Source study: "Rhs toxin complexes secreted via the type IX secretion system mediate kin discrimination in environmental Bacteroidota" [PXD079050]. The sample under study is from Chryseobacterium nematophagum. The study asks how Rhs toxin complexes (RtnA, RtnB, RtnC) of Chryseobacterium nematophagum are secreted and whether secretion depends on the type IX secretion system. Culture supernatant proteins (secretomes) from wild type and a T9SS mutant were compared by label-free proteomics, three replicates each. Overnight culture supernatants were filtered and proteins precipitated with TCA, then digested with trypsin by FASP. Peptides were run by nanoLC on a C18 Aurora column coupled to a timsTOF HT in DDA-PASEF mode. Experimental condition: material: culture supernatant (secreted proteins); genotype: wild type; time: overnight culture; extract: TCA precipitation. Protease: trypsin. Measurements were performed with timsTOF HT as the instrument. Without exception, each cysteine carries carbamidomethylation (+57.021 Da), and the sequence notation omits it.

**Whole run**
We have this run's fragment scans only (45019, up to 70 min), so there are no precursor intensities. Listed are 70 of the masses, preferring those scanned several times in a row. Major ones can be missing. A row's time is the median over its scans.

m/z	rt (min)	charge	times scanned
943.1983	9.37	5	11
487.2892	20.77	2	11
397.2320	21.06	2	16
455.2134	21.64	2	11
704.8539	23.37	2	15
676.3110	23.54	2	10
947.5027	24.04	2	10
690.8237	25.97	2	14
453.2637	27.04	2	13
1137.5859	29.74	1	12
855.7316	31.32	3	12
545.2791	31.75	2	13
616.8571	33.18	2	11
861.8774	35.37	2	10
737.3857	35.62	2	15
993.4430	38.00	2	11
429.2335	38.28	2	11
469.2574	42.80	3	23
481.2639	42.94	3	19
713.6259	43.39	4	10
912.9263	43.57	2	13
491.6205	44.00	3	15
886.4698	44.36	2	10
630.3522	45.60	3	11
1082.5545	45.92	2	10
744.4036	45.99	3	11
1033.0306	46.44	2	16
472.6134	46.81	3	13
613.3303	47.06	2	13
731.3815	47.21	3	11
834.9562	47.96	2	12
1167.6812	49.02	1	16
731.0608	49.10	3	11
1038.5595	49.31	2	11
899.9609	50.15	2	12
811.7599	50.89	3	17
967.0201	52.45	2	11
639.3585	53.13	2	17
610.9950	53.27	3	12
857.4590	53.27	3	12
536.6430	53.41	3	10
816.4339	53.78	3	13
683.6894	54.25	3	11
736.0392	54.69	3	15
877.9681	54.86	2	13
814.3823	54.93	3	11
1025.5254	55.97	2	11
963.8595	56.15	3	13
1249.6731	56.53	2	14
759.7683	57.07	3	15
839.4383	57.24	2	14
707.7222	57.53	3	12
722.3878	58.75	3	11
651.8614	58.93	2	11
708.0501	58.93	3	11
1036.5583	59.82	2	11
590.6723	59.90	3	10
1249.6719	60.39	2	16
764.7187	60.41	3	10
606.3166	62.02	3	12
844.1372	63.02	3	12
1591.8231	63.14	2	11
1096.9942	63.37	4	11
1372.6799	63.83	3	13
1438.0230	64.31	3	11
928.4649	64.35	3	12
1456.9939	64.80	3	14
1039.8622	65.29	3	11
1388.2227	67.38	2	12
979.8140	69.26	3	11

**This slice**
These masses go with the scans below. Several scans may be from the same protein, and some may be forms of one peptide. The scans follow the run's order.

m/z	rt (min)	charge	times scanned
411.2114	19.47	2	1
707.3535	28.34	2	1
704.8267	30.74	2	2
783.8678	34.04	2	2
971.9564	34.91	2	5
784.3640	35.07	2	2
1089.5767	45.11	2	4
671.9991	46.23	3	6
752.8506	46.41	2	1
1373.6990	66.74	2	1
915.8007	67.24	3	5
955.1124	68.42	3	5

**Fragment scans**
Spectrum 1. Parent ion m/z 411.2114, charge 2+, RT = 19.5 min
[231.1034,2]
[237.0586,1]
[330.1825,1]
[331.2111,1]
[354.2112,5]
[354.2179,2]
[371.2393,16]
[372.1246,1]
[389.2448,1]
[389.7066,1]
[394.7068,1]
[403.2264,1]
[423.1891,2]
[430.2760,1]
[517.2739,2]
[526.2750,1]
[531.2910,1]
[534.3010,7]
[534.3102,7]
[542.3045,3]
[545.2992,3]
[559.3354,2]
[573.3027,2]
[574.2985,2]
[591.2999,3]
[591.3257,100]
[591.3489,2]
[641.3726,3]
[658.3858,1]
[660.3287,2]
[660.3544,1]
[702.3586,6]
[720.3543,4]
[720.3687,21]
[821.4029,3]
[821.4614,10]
Best match: TEGYPVR
Estimated probability: 0.99
Peaks accounted for: y3-NH3 (354.2112) | y3 (371.2393) | y4-NH3 (517.2739) | y4 (534.3010) | y5-NH3 (574.2985) | y5 (591.3257) | y6-H2O (702.3586) | y6 (720.3687)

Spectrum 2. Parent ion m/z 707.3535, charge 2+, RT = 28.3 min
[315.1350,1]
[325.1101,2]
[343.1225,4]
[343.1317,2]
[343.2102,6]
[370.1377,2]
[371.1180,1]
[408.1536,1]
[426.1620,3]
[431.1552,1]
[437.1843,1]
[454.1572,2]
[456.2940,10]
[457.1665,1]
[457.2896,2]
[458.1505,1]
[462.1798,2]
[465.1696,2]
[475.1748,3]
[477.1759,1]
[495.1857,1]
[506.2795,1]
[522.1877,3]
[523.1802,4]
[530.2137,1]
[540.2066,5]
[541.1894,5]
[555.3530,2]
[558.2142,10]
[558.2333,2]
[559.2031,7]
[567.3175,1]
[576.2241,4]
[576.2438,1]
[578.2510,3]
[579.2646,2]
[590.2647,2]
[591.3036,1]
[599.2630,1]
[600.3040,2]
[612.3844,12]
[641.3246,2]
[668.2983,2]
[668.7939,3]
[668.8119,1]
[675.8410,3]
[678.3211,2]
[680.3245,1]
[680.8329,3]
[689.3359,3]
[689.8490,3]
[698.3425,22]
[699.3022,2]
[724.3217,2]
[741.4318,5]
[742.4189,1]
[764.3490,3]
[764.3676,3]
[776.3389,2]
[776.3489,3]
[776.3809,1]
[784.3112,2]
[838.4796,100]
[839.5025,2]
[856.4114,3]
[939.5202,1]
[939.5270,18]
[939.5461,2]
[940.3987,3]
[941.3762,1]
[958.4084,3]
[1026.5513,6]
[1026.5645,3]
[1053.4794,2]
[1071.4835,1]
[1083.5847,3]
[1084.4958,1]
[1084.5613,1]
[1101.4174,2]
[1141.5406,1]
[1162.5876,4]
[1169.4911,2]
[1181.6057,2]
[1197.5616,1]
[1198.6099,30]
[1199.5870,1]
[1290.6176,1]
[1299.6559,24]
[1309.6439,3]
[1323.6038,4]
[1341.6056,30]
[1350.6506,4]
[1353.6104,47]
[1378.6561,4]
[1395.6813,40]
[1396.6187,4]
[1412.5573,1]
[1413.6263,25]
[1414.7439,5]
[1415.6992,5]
Best match: NTN(deam)GSTPEGVIAPR
Estimated probability: 0.98
Peaks accounted for: y3 (343.2102) | b4-H2O (370.1377) | b4-NH3 (371.1180) | y4 (456.2940) | b5-H2O (457.1665) | b5-NH3 (458.1505) | b5 (475.1748) | y5 (555.3530) | b6-H2O (558.2142) | b6-NH3 (559.2031) | int(PEGVIA) (567.3175) | b6 (576.2241) | y12-NH3++ (591.3036) | y6 (612.3844) | y13-H2O++ (641.3246) | prec-H2O++ (698.3425) | y7 (741.4318) | b8-H2O (784.3112) | y8 (838.4796) | y9 (939.5270) | b10-H2O (940.3987) | b10-NH3 (941.3762) | b10 (958.4084) | y10 (1026.5513) | b11-H2O (1053.4794) | b11 (1071.4835) | y11 (1083.5847) | y12 (1198.6099) | y13 (1299.6559)

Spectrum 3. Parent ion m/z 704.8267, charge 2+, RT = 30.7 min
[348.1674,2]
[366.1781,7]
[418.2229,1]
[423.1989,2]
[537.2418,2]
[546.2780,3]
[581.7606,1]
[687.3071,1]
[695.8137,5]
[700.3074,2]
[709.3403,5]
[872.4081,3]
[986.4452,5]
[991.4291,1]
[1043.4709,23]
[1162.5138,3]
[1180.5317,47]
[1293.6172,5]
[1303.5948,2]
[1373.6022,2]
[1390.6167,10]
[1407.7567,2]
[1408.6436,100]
Best match: DIHGNYYQWGR
Estimated probability: 0.99
Peaks accounted for: b3-H2O (348.1674) | b3 (366.1781) | y3 (418.2229) | b4 (423.1989) | b5 (537.2418) | y4 (546.2780) | prec-H2O++ (695.8137) | b6 (700.3074) | y5 (709.3403) | y6 (872.4081) | y7 (986.4452) | b8 (991.4291) | y8 (1043.4709) | y9 (1180.5317) | y10 (1293.6172) | prec (1408.6436)

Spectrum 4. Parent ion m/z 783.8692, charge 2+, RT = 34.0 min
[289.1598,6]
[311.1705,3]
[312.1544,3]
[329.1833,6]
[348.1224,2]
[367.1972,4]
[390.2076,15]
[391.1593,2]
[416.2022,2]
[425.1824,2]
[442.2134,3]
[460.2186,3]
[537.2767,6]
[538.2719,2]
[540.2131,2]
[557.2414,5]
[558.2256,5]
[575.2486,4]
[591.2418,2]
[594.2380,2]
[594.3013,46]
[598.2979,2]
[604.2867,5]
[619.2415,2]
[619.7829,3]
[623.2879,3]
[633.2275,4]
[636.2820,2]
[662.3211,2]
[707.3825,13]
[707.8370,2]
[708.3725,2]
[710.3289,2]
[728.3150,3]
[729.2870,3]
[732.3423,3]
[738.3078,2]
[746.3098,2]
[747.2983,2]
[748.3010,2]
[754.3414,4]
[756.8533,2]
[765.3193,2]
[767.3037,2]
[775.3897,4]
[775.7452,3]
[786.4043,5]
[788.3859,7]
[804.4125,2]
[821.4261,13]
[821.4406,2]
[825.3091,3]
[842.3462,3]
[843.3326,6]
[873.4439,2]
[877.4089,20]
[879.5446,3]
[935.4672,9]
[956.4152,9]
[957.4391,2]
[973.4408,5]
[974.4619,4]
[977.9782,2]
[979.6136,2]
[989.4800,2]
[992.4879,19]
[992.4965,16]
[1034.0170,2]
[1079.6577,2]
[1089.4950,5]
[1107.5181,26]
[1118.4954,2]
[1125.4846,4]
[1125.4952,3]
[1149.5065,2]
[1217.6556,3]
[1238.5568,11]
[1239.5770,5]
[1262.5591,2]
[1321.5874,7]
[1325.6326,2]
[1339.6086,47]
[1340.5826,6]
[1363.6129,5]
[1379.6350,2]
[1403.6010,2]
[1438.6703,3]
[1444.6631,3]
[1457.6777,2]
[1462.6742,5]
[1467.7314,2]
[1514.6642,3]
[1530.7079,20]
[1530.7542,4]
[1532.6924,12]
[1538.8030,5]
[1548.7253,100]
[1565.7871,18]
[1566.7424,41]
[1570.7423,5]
Best match: QVTMDGNNLGFTGGR
Estimated probability: 0.99
Peaks accounted for: y3 (289.1598) | b3-H2O (311.1705) | b3-NH3 (312.1544) | b3 (329.1833) | int(TMD) (348.1224) | y4 (390.2076) | b4-H2O (442.2134) | b4 (460.2186) | y5 (537.2767) | b5-H2O (557.2414) | b5-NH3 (558.2256) | b5 (575.2486) | y6 (594.3013) | y12++ (619.7829) | y7 (707.3825) | b7-NH3 (729.2870) | b7 (746.3098) | y8 (821.4261) | b8-H2O (842.3462) | b8-NH3 (843.3326) | y9 (935.4672) | b9-NH3 (956.4152) | b9 (973.4408) | y10 (992.4879) | y11-H2O (1089.4950) | y11 (1107.5181) | y12 (1238.5568) | y13-H2O (1321.5874) | y13 (1339.6086) | y14 (1438.6703)

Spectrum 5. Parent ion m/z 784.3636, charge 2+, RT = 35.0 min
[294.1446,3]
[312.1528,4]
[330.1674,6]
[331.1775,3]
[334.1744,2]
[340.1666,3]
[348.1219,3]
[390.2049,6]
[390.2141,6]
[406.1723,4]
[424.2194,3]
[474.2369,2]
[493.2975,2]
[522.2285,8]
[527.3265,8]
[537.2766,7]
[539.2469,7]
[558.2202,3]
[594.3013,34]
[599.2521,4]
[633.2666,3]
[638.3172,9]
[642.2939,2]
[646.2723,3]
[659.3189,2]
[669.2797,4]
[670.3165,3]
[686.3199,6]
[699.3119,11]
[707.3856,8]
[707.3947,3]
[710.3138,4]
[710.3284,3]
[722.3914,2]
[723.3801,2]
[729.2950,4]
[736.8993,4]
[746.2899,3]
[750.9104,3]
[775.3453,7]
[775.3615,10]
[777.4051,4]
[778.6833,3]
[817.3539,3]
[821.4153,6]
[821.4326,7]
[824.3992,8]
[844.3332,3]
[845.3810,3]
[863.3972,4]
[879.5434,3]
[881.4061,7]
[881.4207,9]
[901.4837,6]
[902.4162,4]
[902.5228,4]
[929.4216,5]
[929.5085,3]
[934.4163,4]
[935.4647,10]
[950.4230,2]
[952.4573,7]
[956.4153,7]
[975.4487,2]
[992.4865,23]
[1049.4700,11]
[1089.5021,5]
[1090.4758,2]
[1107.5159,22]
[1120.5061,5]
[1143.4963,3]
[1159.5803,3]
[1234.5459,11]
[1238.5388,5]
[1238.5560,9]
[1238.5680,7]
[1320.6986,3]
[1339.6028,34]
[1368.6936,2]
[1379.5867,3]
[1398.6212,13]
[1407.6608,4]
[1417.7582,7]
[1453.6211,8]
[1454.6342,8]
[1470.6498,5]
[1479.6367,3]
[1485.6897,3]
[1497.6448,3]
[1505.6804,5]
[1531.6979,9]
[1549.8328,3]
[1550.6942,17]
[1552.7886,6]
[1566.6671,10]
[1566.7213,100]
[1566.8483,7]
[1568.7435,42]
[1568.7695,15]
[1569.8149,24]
Best match: Q(deam)VTMN(deam)GNNLGFTGGR
Estimated probability: 0.98
Peaks accounted for: b3-H2O (312.1528) | b3 (330.1674) | int(TMN(deam)) (348.1219) | y4 (390.2141) | y5 (537.2766) | b5-H2O (558.2202) | y6 (594.3013) | b6 (633.2666) | y13++ (670.3165) | y7 (707.3856) | b7-H2O (729.2950) | prec-H2O++ (775.3615) | y8 (821.4326) | y9 (935.4647) | b9-H2O (956.4153) | y10-NH3 (975.4487) | y10 (992.4865) | y11-H2O (1089.5021) | y11-NH3 (1090.4758) | y11 (1107.5159) | y12 (1238.5560) | y13 (1339.6028)

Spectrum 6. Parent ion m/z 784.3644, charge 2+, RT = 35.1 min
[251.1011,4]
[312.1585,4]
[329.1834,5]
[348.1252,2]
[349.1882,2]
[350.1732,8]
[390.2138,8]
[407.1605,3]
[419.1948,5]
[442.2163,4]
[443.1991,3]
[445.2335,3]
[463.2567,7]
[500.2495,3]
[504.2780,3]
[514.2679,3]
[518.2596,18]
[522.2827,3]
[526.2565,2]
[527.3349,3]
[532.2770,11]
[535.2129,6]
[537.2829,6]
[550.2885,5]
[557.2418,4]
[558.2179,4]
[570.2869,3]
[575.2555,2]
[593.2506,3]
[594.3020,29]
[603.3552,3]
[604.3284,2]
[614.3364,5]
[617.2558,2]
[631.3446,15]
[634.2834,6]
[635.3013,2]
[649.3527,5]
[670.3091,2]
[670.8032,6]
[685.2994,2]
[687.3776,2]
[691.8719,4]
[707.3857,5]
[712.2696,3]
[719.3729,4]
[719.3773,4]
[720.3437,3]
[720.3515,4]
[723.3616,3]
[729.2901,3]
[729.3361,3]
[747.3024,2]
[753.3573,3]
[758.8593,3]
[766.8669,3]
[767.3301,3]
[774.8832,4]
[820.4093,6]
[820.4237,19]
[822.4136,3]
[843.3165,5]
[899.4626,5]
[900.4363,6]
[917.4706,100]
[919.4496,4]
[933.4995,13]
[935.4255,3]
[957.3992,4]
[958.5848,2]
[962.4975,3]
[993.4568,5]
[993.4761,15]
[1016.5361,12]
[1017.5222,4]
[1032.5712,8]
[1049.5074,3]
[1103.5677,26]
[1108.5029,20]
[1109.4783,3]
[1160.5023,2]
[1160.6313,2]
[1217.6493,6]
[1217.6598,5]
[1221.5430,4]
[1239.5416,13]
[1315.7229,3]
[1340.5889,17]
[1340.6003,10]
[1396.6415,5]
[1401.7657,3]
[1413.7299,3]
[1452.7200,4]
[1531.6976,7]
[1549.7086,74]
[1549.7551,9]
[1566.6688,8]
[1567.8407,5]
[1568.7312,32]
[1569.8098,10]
The same precursor as scan 5 and at about the same time. A modification may sit on another residue here, which would move the fragments between the two sites. Shared peaks include scan 5's y4, y5, y6 and y7.
Best match: QVTMN(deam)GNN(deam)LGFTGGR
Estimated probability: 0.60
Competing matches: QVTMN(deam)GN(deam)NLGFTGGR, 0.35
The site of the modification is ambiguous.
Peaks accounted for, assuming the first: b3-NH3 (312.1585) | b3 (329.1834) | int(TMN(deam)) (348.1252) | y4 (390.2138) | b4-H2O (442.2163) | b4-NH3 (443.1991) | y5 (537.2829) | b5-H2O (557.2418) | b5-NH3 (558.2179) | b5 (575.2555) | y6 (594.3020) | y13++ (670.8032) | y7 (707.3857) | y14++ (720.3437) | b7-NH3 (729.2901) | y8 (822.4136) | b8-H2O (843.3165) | b9-NH3 (957.3992) | y10 (993.4761) | y11 (1108.5029) | b11-H2O (1160.5023) | y12-H2O (1221.5430) | y12 (1239.5416) | y13 (1340.5889)

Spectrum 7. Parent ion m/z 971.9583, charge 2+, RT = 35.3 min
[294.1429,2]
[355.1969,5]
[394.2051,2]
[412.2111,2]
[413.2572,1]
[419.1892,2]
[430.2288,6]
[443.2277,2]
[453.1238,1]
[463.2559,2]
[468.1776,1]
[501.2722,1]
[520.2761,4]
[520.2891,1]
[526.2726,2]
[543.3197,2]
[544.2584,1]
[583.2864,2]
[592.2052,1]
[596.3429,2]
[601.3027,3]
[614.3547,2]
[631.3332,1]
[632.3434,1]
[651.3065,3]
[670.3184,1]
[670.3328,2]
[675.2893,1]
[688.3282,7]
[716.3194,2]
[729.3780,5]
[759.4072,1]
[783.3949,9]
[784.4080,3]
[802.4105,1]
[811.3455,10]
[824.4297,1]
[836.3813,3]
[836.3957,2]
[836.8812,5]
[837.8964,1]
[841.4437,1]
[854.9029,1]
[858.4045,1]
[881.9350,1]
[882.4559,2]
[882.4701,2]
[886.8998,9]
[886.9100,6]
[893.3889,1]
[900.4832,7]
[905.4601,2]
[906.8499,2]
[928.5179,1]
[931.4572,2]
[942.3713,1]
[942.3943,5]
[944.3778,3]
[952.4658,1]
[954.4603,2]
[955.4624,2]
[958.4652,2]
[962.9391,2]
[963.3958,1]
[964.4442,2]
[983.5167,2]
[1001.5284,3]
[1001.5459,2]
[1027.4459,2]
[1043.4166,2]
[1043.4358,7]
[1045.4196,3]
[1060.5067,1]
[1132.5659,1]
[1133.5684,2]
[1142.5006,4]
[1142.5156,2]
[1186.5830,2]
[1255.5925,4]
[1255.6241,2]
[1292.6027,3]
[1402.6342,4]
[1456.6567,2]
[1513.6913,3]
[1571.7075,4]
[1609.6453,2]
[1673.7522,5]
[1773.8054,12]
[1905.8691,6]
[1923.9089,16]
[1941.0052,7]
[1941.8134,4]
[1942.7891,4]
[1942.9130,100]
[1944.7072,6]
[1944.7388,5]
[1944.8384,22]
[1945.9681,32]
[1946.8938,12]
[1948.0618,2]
Best match: AVTTGGGGSIVTMCMGSGATK
Estimated probability: 0.99
Peaks accounted for: b4-H2O (355.1969) | b5-H2O (412.2111) | b5 (430.2288) | y5 (463.2559) | y6 (520.2761) | b8-H2O (583.2864) | b8 (601.3027) | y7 (651.3065) | b9-H2O (670.3184) | b9 (688.3282) | b10-H2O (783.3949) | y8 (811.3455) | y18++ (836.3813) | y18++ isotope (836.8812) | b11-H2O (882.4701) | y19++ (886.8998) | b11 (900.4832) | y9 (942.3943) | prec-H2O++ (962.9391) | b12-H2O (983.5167) | b12 (1001.5284) | y10 (1043.4358) | b13 (1132.5659) | b13 isotope (1133.5684) | y11 (1142.5006) | y12 (1255.5925) | b14 (1292.6027) | y15 (1456.6567) | y16 (1513.6913) | prec (1942.9130)

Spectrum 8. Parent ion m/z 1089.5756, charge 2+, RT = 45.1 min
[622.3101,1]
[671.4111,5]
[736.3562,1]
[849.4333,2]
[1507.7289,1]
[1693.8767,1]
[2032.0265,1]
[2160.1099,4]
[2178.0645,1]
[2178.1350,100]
Best match: NWLAHNLGANTSLDPNTLVK
Estimated probability: 0.90
Peaks accounted for: b5 (622.3101) | y6 (671.4111) | b6 (736.3562) | b7 (849.4333) | b14 (1507.7289) | y16 (1693.8767) | b19 (2032.0265) | prec (2178.1350)

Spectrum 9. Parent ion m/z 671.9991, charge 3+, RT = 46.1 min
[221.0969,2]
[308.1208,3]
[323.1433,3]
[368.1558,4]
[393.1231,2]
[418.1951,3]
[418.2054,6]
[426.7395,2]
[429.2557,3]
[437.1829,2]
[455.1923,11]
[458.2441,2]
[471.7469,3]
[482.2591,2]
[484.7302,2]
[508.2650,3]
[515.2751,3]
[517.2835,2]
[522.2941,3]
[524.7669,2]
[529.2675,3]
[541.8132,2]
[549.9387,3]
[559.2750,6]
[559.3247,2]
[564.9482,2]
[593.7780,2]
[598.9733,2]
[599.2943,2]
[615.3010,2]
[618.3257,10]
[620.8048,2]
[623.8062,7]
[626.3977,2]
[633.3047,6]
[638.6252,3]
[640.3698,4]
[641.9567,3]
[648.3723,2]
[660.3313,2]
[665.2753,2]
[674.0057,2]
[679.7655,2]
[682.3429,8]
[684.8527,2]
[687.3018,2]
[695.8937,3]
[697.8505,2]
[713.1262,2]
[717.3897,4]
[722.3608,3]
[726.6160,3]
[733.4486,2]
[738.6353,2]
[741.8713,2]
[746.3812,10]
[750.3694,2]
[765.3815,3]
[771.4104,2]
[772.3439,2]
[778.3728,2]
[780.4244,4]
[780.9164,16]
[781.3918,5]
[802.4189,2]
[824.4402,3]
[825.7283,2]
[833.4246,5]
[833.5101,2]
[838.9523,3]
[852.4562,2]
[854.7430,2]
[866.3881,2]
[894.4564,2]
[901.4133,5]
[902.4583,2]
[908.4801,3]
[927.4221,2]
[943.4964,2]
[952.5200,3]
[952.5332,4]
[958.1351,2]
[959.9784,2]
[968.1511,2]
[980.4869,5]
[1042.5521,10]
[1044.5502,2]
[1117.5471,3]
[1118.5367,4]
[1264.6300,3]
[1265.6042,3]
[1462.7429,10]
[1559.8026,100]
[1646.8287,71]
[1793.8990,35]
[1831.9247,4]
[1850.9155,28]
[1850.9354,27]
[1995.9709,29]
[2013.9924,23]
Best match: YGFSPVVFHSFQTVGGER
Estimated probability: 0.99
Peaks accounted for: b3 (368.1558) | y4 (418.2054) | b4-H2O (437.1829) | b4 (455.1923) | y10++ (559.2750) | y6 (618.3257) | y11-H2O++ (623.8062) | b6-H2O (633.3047) | y12++ (682.3429) | y7 (746.3812) | y14-H2O++ (771.4104) | y9 (980.4869) | y10 (1117.5471) | y11 (1264.6300) | y13 (1462.7429) | y14 (1559.8026) | y15 (1646.8287) | y16 (1793.8990) | y17 (1850.9155) | prec (2013.9924)

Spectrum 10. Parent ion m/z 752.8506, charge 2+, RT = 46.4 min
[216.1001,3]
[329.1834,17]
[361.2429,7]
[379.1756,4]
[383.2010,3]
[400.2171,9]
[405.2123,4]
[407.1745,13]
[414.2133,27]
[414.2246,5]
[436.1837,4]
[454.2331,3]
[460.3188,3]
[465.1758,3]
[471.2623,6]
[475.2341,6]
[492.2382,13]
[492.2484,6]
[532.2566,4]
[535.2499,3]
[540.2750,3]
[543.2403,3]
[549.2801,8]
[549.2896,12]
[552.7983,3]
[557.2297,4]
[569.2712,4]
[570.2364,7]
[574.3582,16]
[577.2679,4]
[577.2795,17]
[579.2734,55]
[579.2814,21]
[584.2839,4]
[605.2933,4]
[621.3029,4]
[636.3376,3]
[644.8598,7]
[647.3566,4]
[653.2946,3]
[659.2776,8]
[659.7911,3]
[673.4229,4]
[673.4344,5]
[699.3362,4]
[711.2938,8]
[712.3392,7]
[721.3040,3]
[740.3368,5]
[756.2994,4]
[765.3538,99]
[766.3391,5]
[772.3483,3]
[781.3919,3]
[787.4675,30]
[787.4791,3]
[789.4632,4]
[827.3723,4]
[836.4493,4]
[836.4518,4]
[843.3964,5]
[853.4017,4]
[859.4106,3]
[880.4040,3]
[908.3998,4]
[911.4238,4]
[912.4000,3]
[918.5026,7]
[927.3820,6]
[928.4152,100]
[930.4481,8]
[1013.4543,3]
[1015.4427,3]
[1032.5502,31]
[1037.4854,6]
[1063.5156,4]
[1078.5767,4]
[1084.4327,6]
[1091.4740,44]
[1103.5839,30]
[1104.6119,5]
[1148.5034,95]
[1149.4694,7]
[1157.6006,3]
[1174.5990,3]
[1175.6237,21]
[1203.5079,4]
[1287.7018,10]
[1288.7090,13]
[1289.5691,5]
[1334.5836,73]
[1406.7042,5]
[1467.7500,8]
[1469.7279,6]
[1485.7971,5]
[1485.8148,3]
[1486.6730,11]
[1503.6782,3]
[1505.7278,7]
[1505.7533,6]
Best match: GIWGYYWSSTER
Estimated probability: 0.99
Peaks accounted for: y3 (405.2123) | int(WGY) (407.1745) | b4 (414.2133) | y4 (492.2382) | a5 (549.2801) | int(WGYY) (570.2364) | b5 (577.2795) | y5 (579.2734) | y10-NH3++ (659.2776) | b6 (740.3368) | y6 (765.3538) | b7-H2O (908.3998) | y7 (928.4152) | b8 (1013.4543) | y8 (1091.4740) | y9 (1148.5034) | y10 (1334.5836)
Likely co-fragmented peptide: SQIAANMNVNVTLK, 2+, precursor 751.91. Ions: b2 (216.1001) | b3 (329.1834) | y3 (361.2429) | b4 (400.2171) | y5 (574.3582) | y6 (673.4229) | y7 (787.4675) | y8 (918.5026) | y9 (1032.5502) | y10 (1103.5839) | y12 (1287.7018)

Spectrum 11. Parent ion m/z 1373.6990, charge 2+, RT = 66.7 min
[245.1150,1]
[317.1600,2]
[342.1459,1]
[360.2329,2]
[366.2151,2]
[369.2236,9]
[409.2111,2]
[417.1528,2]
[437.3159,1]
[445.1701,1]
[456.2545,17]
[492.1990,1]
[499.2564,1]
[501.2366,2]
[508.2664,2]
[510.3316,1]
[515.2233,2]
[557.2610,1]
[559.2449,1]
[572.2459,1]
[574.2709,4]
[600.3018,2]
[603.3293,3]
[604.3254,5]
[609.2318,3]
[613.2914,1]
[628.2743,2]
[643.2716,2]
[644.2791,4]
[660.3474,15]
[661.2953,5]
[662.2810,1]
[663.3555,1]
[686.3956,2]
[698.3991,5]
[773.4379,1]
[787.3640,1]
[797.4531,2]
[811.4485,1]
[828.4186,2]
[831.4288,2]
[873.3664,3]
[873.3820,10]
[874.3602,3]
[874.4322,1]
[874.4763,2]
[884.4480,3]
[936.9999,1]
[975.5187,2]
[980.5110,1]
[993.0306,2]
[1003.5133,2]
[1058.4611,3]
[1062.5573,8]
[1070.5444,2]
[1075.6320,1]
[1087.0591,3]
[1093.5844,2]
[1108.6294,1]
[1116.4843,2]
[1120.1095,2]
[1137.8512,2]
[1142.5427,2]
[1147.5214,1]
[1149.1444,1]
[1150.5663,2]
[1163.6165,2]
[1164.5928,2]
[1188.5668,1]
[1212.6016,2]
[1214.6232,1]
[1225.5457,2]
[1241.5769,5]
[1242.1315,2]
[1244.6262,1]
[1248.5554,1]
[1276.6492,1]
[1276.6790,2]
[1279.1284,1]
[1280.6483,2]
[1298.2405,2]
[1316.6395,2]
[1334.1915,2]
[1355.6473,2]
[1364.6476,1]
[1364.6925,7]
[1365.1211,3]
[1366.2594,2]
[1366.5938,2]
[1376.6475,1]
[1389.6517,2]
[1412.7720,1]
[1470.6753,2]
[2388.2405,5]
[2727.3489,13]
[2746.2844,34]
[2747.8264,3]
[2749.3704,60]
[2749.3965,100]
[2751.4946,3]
Best match: IGMGTNSPDPSAILDLTSTTLGFSPPR at M+1
Estimated probability: 0.75
Peaks accounted for: y3 (369.2236) | y4 (456.2545) | b6 (574.2709) | y5 (603.3293) | b7-NH3 (644.2791) | y6 (660.3474) | b7 (661.2953) | y7 (773.4379) | b9 (873.3820) | y8 (874.4763) | y18++ (936.9999) | y9 (975.5187) | y10 (1062.5573) | y11 (1163.6165) | b13 (1241.5769) | y12 (1276.6790) | y25-H2O++ (1279.1284) | y26++ (1316.6395) | prec-NH3++ (1364.6925)

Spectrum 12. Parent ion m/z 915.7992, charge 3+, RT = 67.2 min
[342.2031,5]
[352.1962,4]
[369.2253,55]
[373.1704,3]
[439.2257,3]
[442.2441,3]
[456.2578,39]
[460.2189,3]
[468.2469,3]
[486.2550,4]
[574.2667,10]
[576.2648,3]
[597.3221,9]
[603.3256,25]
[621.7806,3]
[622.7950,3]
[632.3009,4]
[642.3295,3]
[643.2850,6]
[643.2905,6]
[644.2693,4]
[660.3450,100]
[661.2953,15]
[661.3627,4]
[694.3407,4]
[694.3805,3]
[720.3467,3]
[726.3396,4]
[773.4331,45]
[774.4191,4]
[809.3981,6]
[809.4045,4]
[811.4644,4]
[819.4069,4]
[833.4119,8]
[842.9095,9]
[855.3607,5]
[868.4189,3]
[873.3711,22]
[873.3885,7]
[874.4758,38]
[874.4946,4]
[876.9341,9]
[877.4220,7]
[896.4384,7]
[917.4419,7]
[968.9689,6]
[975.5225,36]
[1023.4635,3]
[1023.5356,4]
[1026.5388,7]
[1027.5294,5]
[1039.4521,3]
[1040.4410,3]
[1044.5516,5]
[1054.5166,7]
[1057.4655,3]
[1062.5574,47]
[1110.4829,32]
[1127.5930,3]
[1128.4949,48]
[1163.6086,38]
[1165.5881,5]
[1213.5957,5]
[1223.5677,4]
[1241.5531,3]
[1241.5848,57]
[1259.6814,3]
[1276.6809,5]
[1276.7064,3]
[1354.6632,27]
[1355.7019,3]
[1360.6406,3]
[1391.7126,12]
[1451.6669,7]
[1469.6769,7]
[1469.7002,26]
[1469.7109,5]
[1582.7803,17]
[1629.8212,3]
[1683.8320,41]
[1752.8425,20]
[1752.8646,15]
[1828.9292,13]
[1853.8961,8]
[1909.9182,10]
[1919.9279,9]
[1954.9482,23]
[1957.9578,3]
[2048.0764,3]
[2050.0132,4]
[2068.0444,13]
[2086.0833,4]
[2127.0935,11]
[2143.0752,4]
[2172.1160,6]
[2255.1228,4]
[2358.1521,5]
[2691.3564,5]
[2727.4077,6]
Best match: IGMGTNSPDPSAILDLTSTTLGFSPPR
Estimated probability: 0.99
Peaks accounted for: int(ILD) (342.2031) | y3-NH3 (352.1962) | y3 (369.2253) | y4-NH3 (439.2257) | y4 (456.2578) | b5 (460.2189) | b6 (574.2667) | int(PSAILD) (597.3221) | y5 (603.3256) | y6-H2O (642.3295) | b7-H2O (643.2850) | b7-NH3 (644.2693) | y6 (660.3450) | b7 (661.2953) | y7 (773.4331) | b9-H2O (855.3607) | b9 (873.3711) | y8 (874.4758) | y9 (975.5225) | b11-H2O (1039.4521) | b11-NH3 (1040.4410) | y10-H2O (1044.5516) | b11 (1057.4655) | y10 (1062.5574) | b12-H2O (1110.4829) | b12 (1128.4949) | y11 (1163.6086) | y24-H2O++ (1213.5957) | b13-H2O (1223.5677) | b13 (1241.5848) | y12-NH3 (1259.6814) | y12 (1276.6809) | b14 (1354.6632) | y13 (1391.7126) | b15-H2O (1451.6669) | b15 (1469.7002) | b16 (1582.7803) | b17 (1683.8320) | b18-H2O (1752.8425) | b19-H2O (1853.8961) | b20-H2O (1954.9482) | b21-H2O (2068.0444) | b22 (2143.0752) | y21 (2172.1160)

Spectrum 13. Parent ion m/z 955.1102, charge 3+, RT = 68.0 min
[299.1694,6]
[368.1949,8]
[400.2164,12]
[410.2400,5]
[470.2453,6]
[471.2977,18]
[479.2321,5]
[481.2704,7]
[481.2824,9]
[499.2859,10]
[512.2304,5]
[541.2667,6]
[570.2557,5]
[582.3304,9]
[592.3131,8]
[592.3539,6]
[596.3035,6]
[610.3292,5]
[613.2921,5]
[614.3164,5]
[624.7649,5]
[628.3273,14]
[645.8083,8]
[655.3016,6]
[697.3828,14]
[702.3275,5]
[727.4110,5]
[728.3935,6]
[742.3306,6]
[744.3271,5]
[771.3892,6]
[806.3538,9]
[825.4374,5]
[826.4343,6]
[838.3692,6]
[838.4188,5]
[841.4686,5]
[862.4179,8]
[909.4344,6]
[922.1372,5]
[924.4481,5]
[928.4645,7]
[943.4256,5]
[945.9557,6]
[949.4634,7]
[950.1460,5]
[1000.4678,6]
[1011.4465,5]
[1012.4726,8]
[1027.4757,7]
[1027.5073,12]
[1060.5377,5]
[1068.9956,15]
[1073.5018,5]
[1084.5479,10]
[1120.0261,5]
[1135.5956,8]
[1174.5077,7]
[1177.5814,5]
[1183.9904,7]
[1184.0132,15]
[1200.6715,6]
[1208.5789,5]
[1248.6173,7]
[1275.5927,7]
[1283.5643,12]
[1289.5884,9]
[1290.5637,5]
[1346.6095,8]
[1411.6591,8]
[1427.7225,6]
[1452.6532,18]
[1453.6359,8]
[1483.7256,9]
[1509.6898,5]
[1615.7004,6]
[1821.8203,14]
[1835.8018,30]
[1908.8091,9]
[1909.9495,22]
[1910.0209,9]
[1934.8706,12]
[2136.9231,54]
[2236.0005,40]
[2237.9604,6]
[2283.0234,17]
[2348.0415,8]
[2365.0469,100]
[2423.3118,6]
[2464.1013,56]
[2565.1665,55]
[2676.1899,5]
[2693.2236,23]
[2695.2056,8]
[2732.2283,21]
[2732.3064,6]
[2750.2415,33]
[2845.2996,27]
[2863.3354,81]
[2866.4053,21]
Best match: IGQTVEVDSVGYYYFDSDQNLWHK
Estimated probability: 0.99
Peaks accounted for: b3 (299.1694) | b4 (400.2164) | y3 (470.2453) | b5-H2O (481.2824) | b5 (499.2859) | b6-H2O (610.3292) | b6 (628.3273) | y5 (697.3828) | b7 (727.4110) | y6 (825.4374) | y16++ (1011.4465) | y8 (1027.5073) | y19-NH3++ (1174.5077) | b12 (1248.6173) | y10 (1289.5884) | b13 (1411.6591) | y11 (1452.6532) | y12 (1615.7004) | y14 (1835.8018) | y15 (1934.8706) | y17 (2136.9231) | y18 (2236.0005) | y19-NH3 (2348.0415) | y19 (2365.0469) | y20 (2464.1013) | y21 (2565.1665) | y22-NH3 (2676.1899) | y22 (2693.2236) | y23-H2O (2732.2283) | y23 (2750.2415) | prec (2863.3354)

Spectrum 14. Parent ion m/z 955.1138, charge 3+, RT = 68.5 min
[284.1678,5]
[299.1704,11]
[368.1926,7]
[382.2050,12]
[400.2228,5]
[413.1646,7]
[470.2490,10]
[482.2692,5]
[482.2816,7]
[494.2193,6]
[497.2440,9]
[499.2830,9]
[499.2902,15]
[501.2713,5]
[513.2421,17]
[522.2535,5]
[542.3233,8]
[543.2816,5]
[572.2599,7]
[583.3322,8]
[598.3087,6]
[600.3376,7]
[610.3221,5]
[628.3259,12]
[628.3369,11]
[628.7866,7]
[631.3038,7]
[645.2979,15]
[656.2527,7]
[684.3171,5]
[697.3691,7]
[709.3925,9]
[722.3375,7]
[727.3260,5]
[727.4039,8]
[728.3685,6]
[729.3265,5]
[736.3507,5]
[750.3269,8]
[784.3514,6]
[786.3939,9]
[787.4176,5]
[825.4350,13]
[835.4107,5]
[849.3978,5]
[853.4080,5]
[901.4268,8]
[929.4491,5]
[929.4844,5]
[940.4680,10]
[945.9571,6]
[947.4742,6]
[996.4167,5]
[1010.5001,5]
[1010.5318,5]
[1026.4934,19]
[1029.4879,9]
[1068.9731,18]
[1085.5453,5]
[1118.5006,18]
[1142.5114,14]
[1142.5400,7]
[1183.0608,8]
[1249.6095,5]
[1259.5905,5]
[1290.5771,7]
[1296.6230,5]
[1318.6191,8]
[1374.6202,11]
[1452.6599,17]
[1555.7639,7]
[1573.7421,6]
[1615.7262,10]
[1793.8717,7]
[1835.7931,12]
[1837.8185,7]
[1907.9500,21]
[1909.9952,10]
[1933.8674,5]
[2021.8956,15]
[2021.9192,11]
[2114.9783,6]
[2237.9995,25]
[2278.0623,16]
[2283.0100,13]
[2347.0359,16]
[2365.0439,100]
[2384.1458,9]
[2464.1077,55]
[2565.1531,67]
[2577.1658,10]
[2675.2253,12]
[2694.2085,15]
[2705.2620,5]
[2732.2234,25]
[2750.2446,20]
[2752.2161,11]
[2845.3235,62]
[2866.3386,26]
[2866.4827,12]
Same precursor as scan 13. Shared peaks include scan 13's y6, y11, y12, y14, y19, y20, y21 and y23.
Best match: IGQTVEVDSVGYYYFDSDQNLWHK
Estimated probability: 0.99
Peaks accounted for: y2 (284.1678) | b3 (299.1704) | b4-H2O (382.2050) | b4 (400.2228) | y3 (470.2490) | b5-NH3 (482.2692) | b5 (499.2902) | y4 (583.3322) | a6 (600.3376) | b6-H2O (610.3221) | b6 (628.3259) | y10++ (645.2979) | y5 (697.3691) | b7-H2O (709.3925) | b7 (727.4039) | y6 (825.4350) | b9 (929.4491) | y7 (940.4680) | b10-H2O (1010.5001) | y17++ (1068.9731) | b11 (1085.5453) | y18++ (1118.5006) | y9 (1142.5114) | y11 (1452.6599) | y12 (1615.7262) | y14 (1835.7931) | y16 (2021.8956) | y19-H2O (2347.0359) | y19 (2365.0439) | y20 (2464.1077) | y21 (2565.1531) | y22-H2O (2675.2253) | y23-H2O (2732.2234) | y23 (2750.2446)

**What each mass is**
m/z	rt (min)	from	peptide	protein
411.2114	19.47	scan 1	TEGYPVR	Fibrobacter succinogenes major paralogous domain-containing protein (A0A3M7LBJ6)
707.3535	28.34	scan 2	NTN(deam)GSTPEGVIAPR	Fibrobacter succinogenes major paralogous domain-containing protein (A0A3M7LBJ6)
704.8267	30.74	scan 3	DIHGNYYQWGR	Fibrobacter succinogenes major paralogous domain-containing protein (A0A3M7LBJ6)
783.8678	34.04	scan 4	QVTMDGNNLGFTGGR	Fibrobacter succinogenes major paralogous domain-containing protein (A0A3M7LBJ6)
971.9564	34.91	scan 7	AVTTGGGGSIVTMCMGSGATK	Fibrobacter succinogenes major paralogous domain-containing protein (A0A3M7LBJ6)
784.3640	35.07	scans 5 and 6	Q(deam)VTMN(deam)GNNLGFTGGR	a variant or close relative of Fibrobacter succinogenes major paralogous domain-containing protein (A0A3M7LBJ6)
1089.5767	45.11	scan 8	NWLAHNLGANTSLDPNTLVK	Fibrobacter succinogenes major paralogous domain-containing protein (A0A3M7LBJ6)
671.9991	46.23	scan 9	YGFSPVVFHSFQTVGGER	Amidinotransferase (A0A3M7LEJ5)
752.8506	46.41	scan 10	GIWGYYWSSTER	Fibrobacter succinogenes major paralogous domain-containing protein (A0A3M7LBJ6)
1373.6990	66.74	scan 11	IGMGTNSPDPSAILDLTSTTLGFSPPR at M+1 (uncertain)	Fibrobacter succinogenes major paralogous domain-containing protein (A0A3M7LBJ6), if the peptide is right
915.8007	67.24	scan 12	IGMGTNSPDPSAILDLTSTTLGFSPPR	Fibrobacter succinogenes major paralogous domain-containing protein (A0A3M7LBJ6)
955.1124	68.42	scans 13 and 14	IGQTVEVDSVGYYYFDSDQNLWHK	Fibrobacter succinogenes major paralogous domain-containing protein (A0A3M7LBJ6)

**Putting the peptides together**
- Scans 1, 2, 3, 4, 5, 6, 7, 8, 10, 12, 13 and 14: 10 peptides of Fibrobacter succinogenes major paralogous domain-containing protein (D1632_06880, A0A3M7LBJ6) or of its close relatives. Scan 11 may belong here too.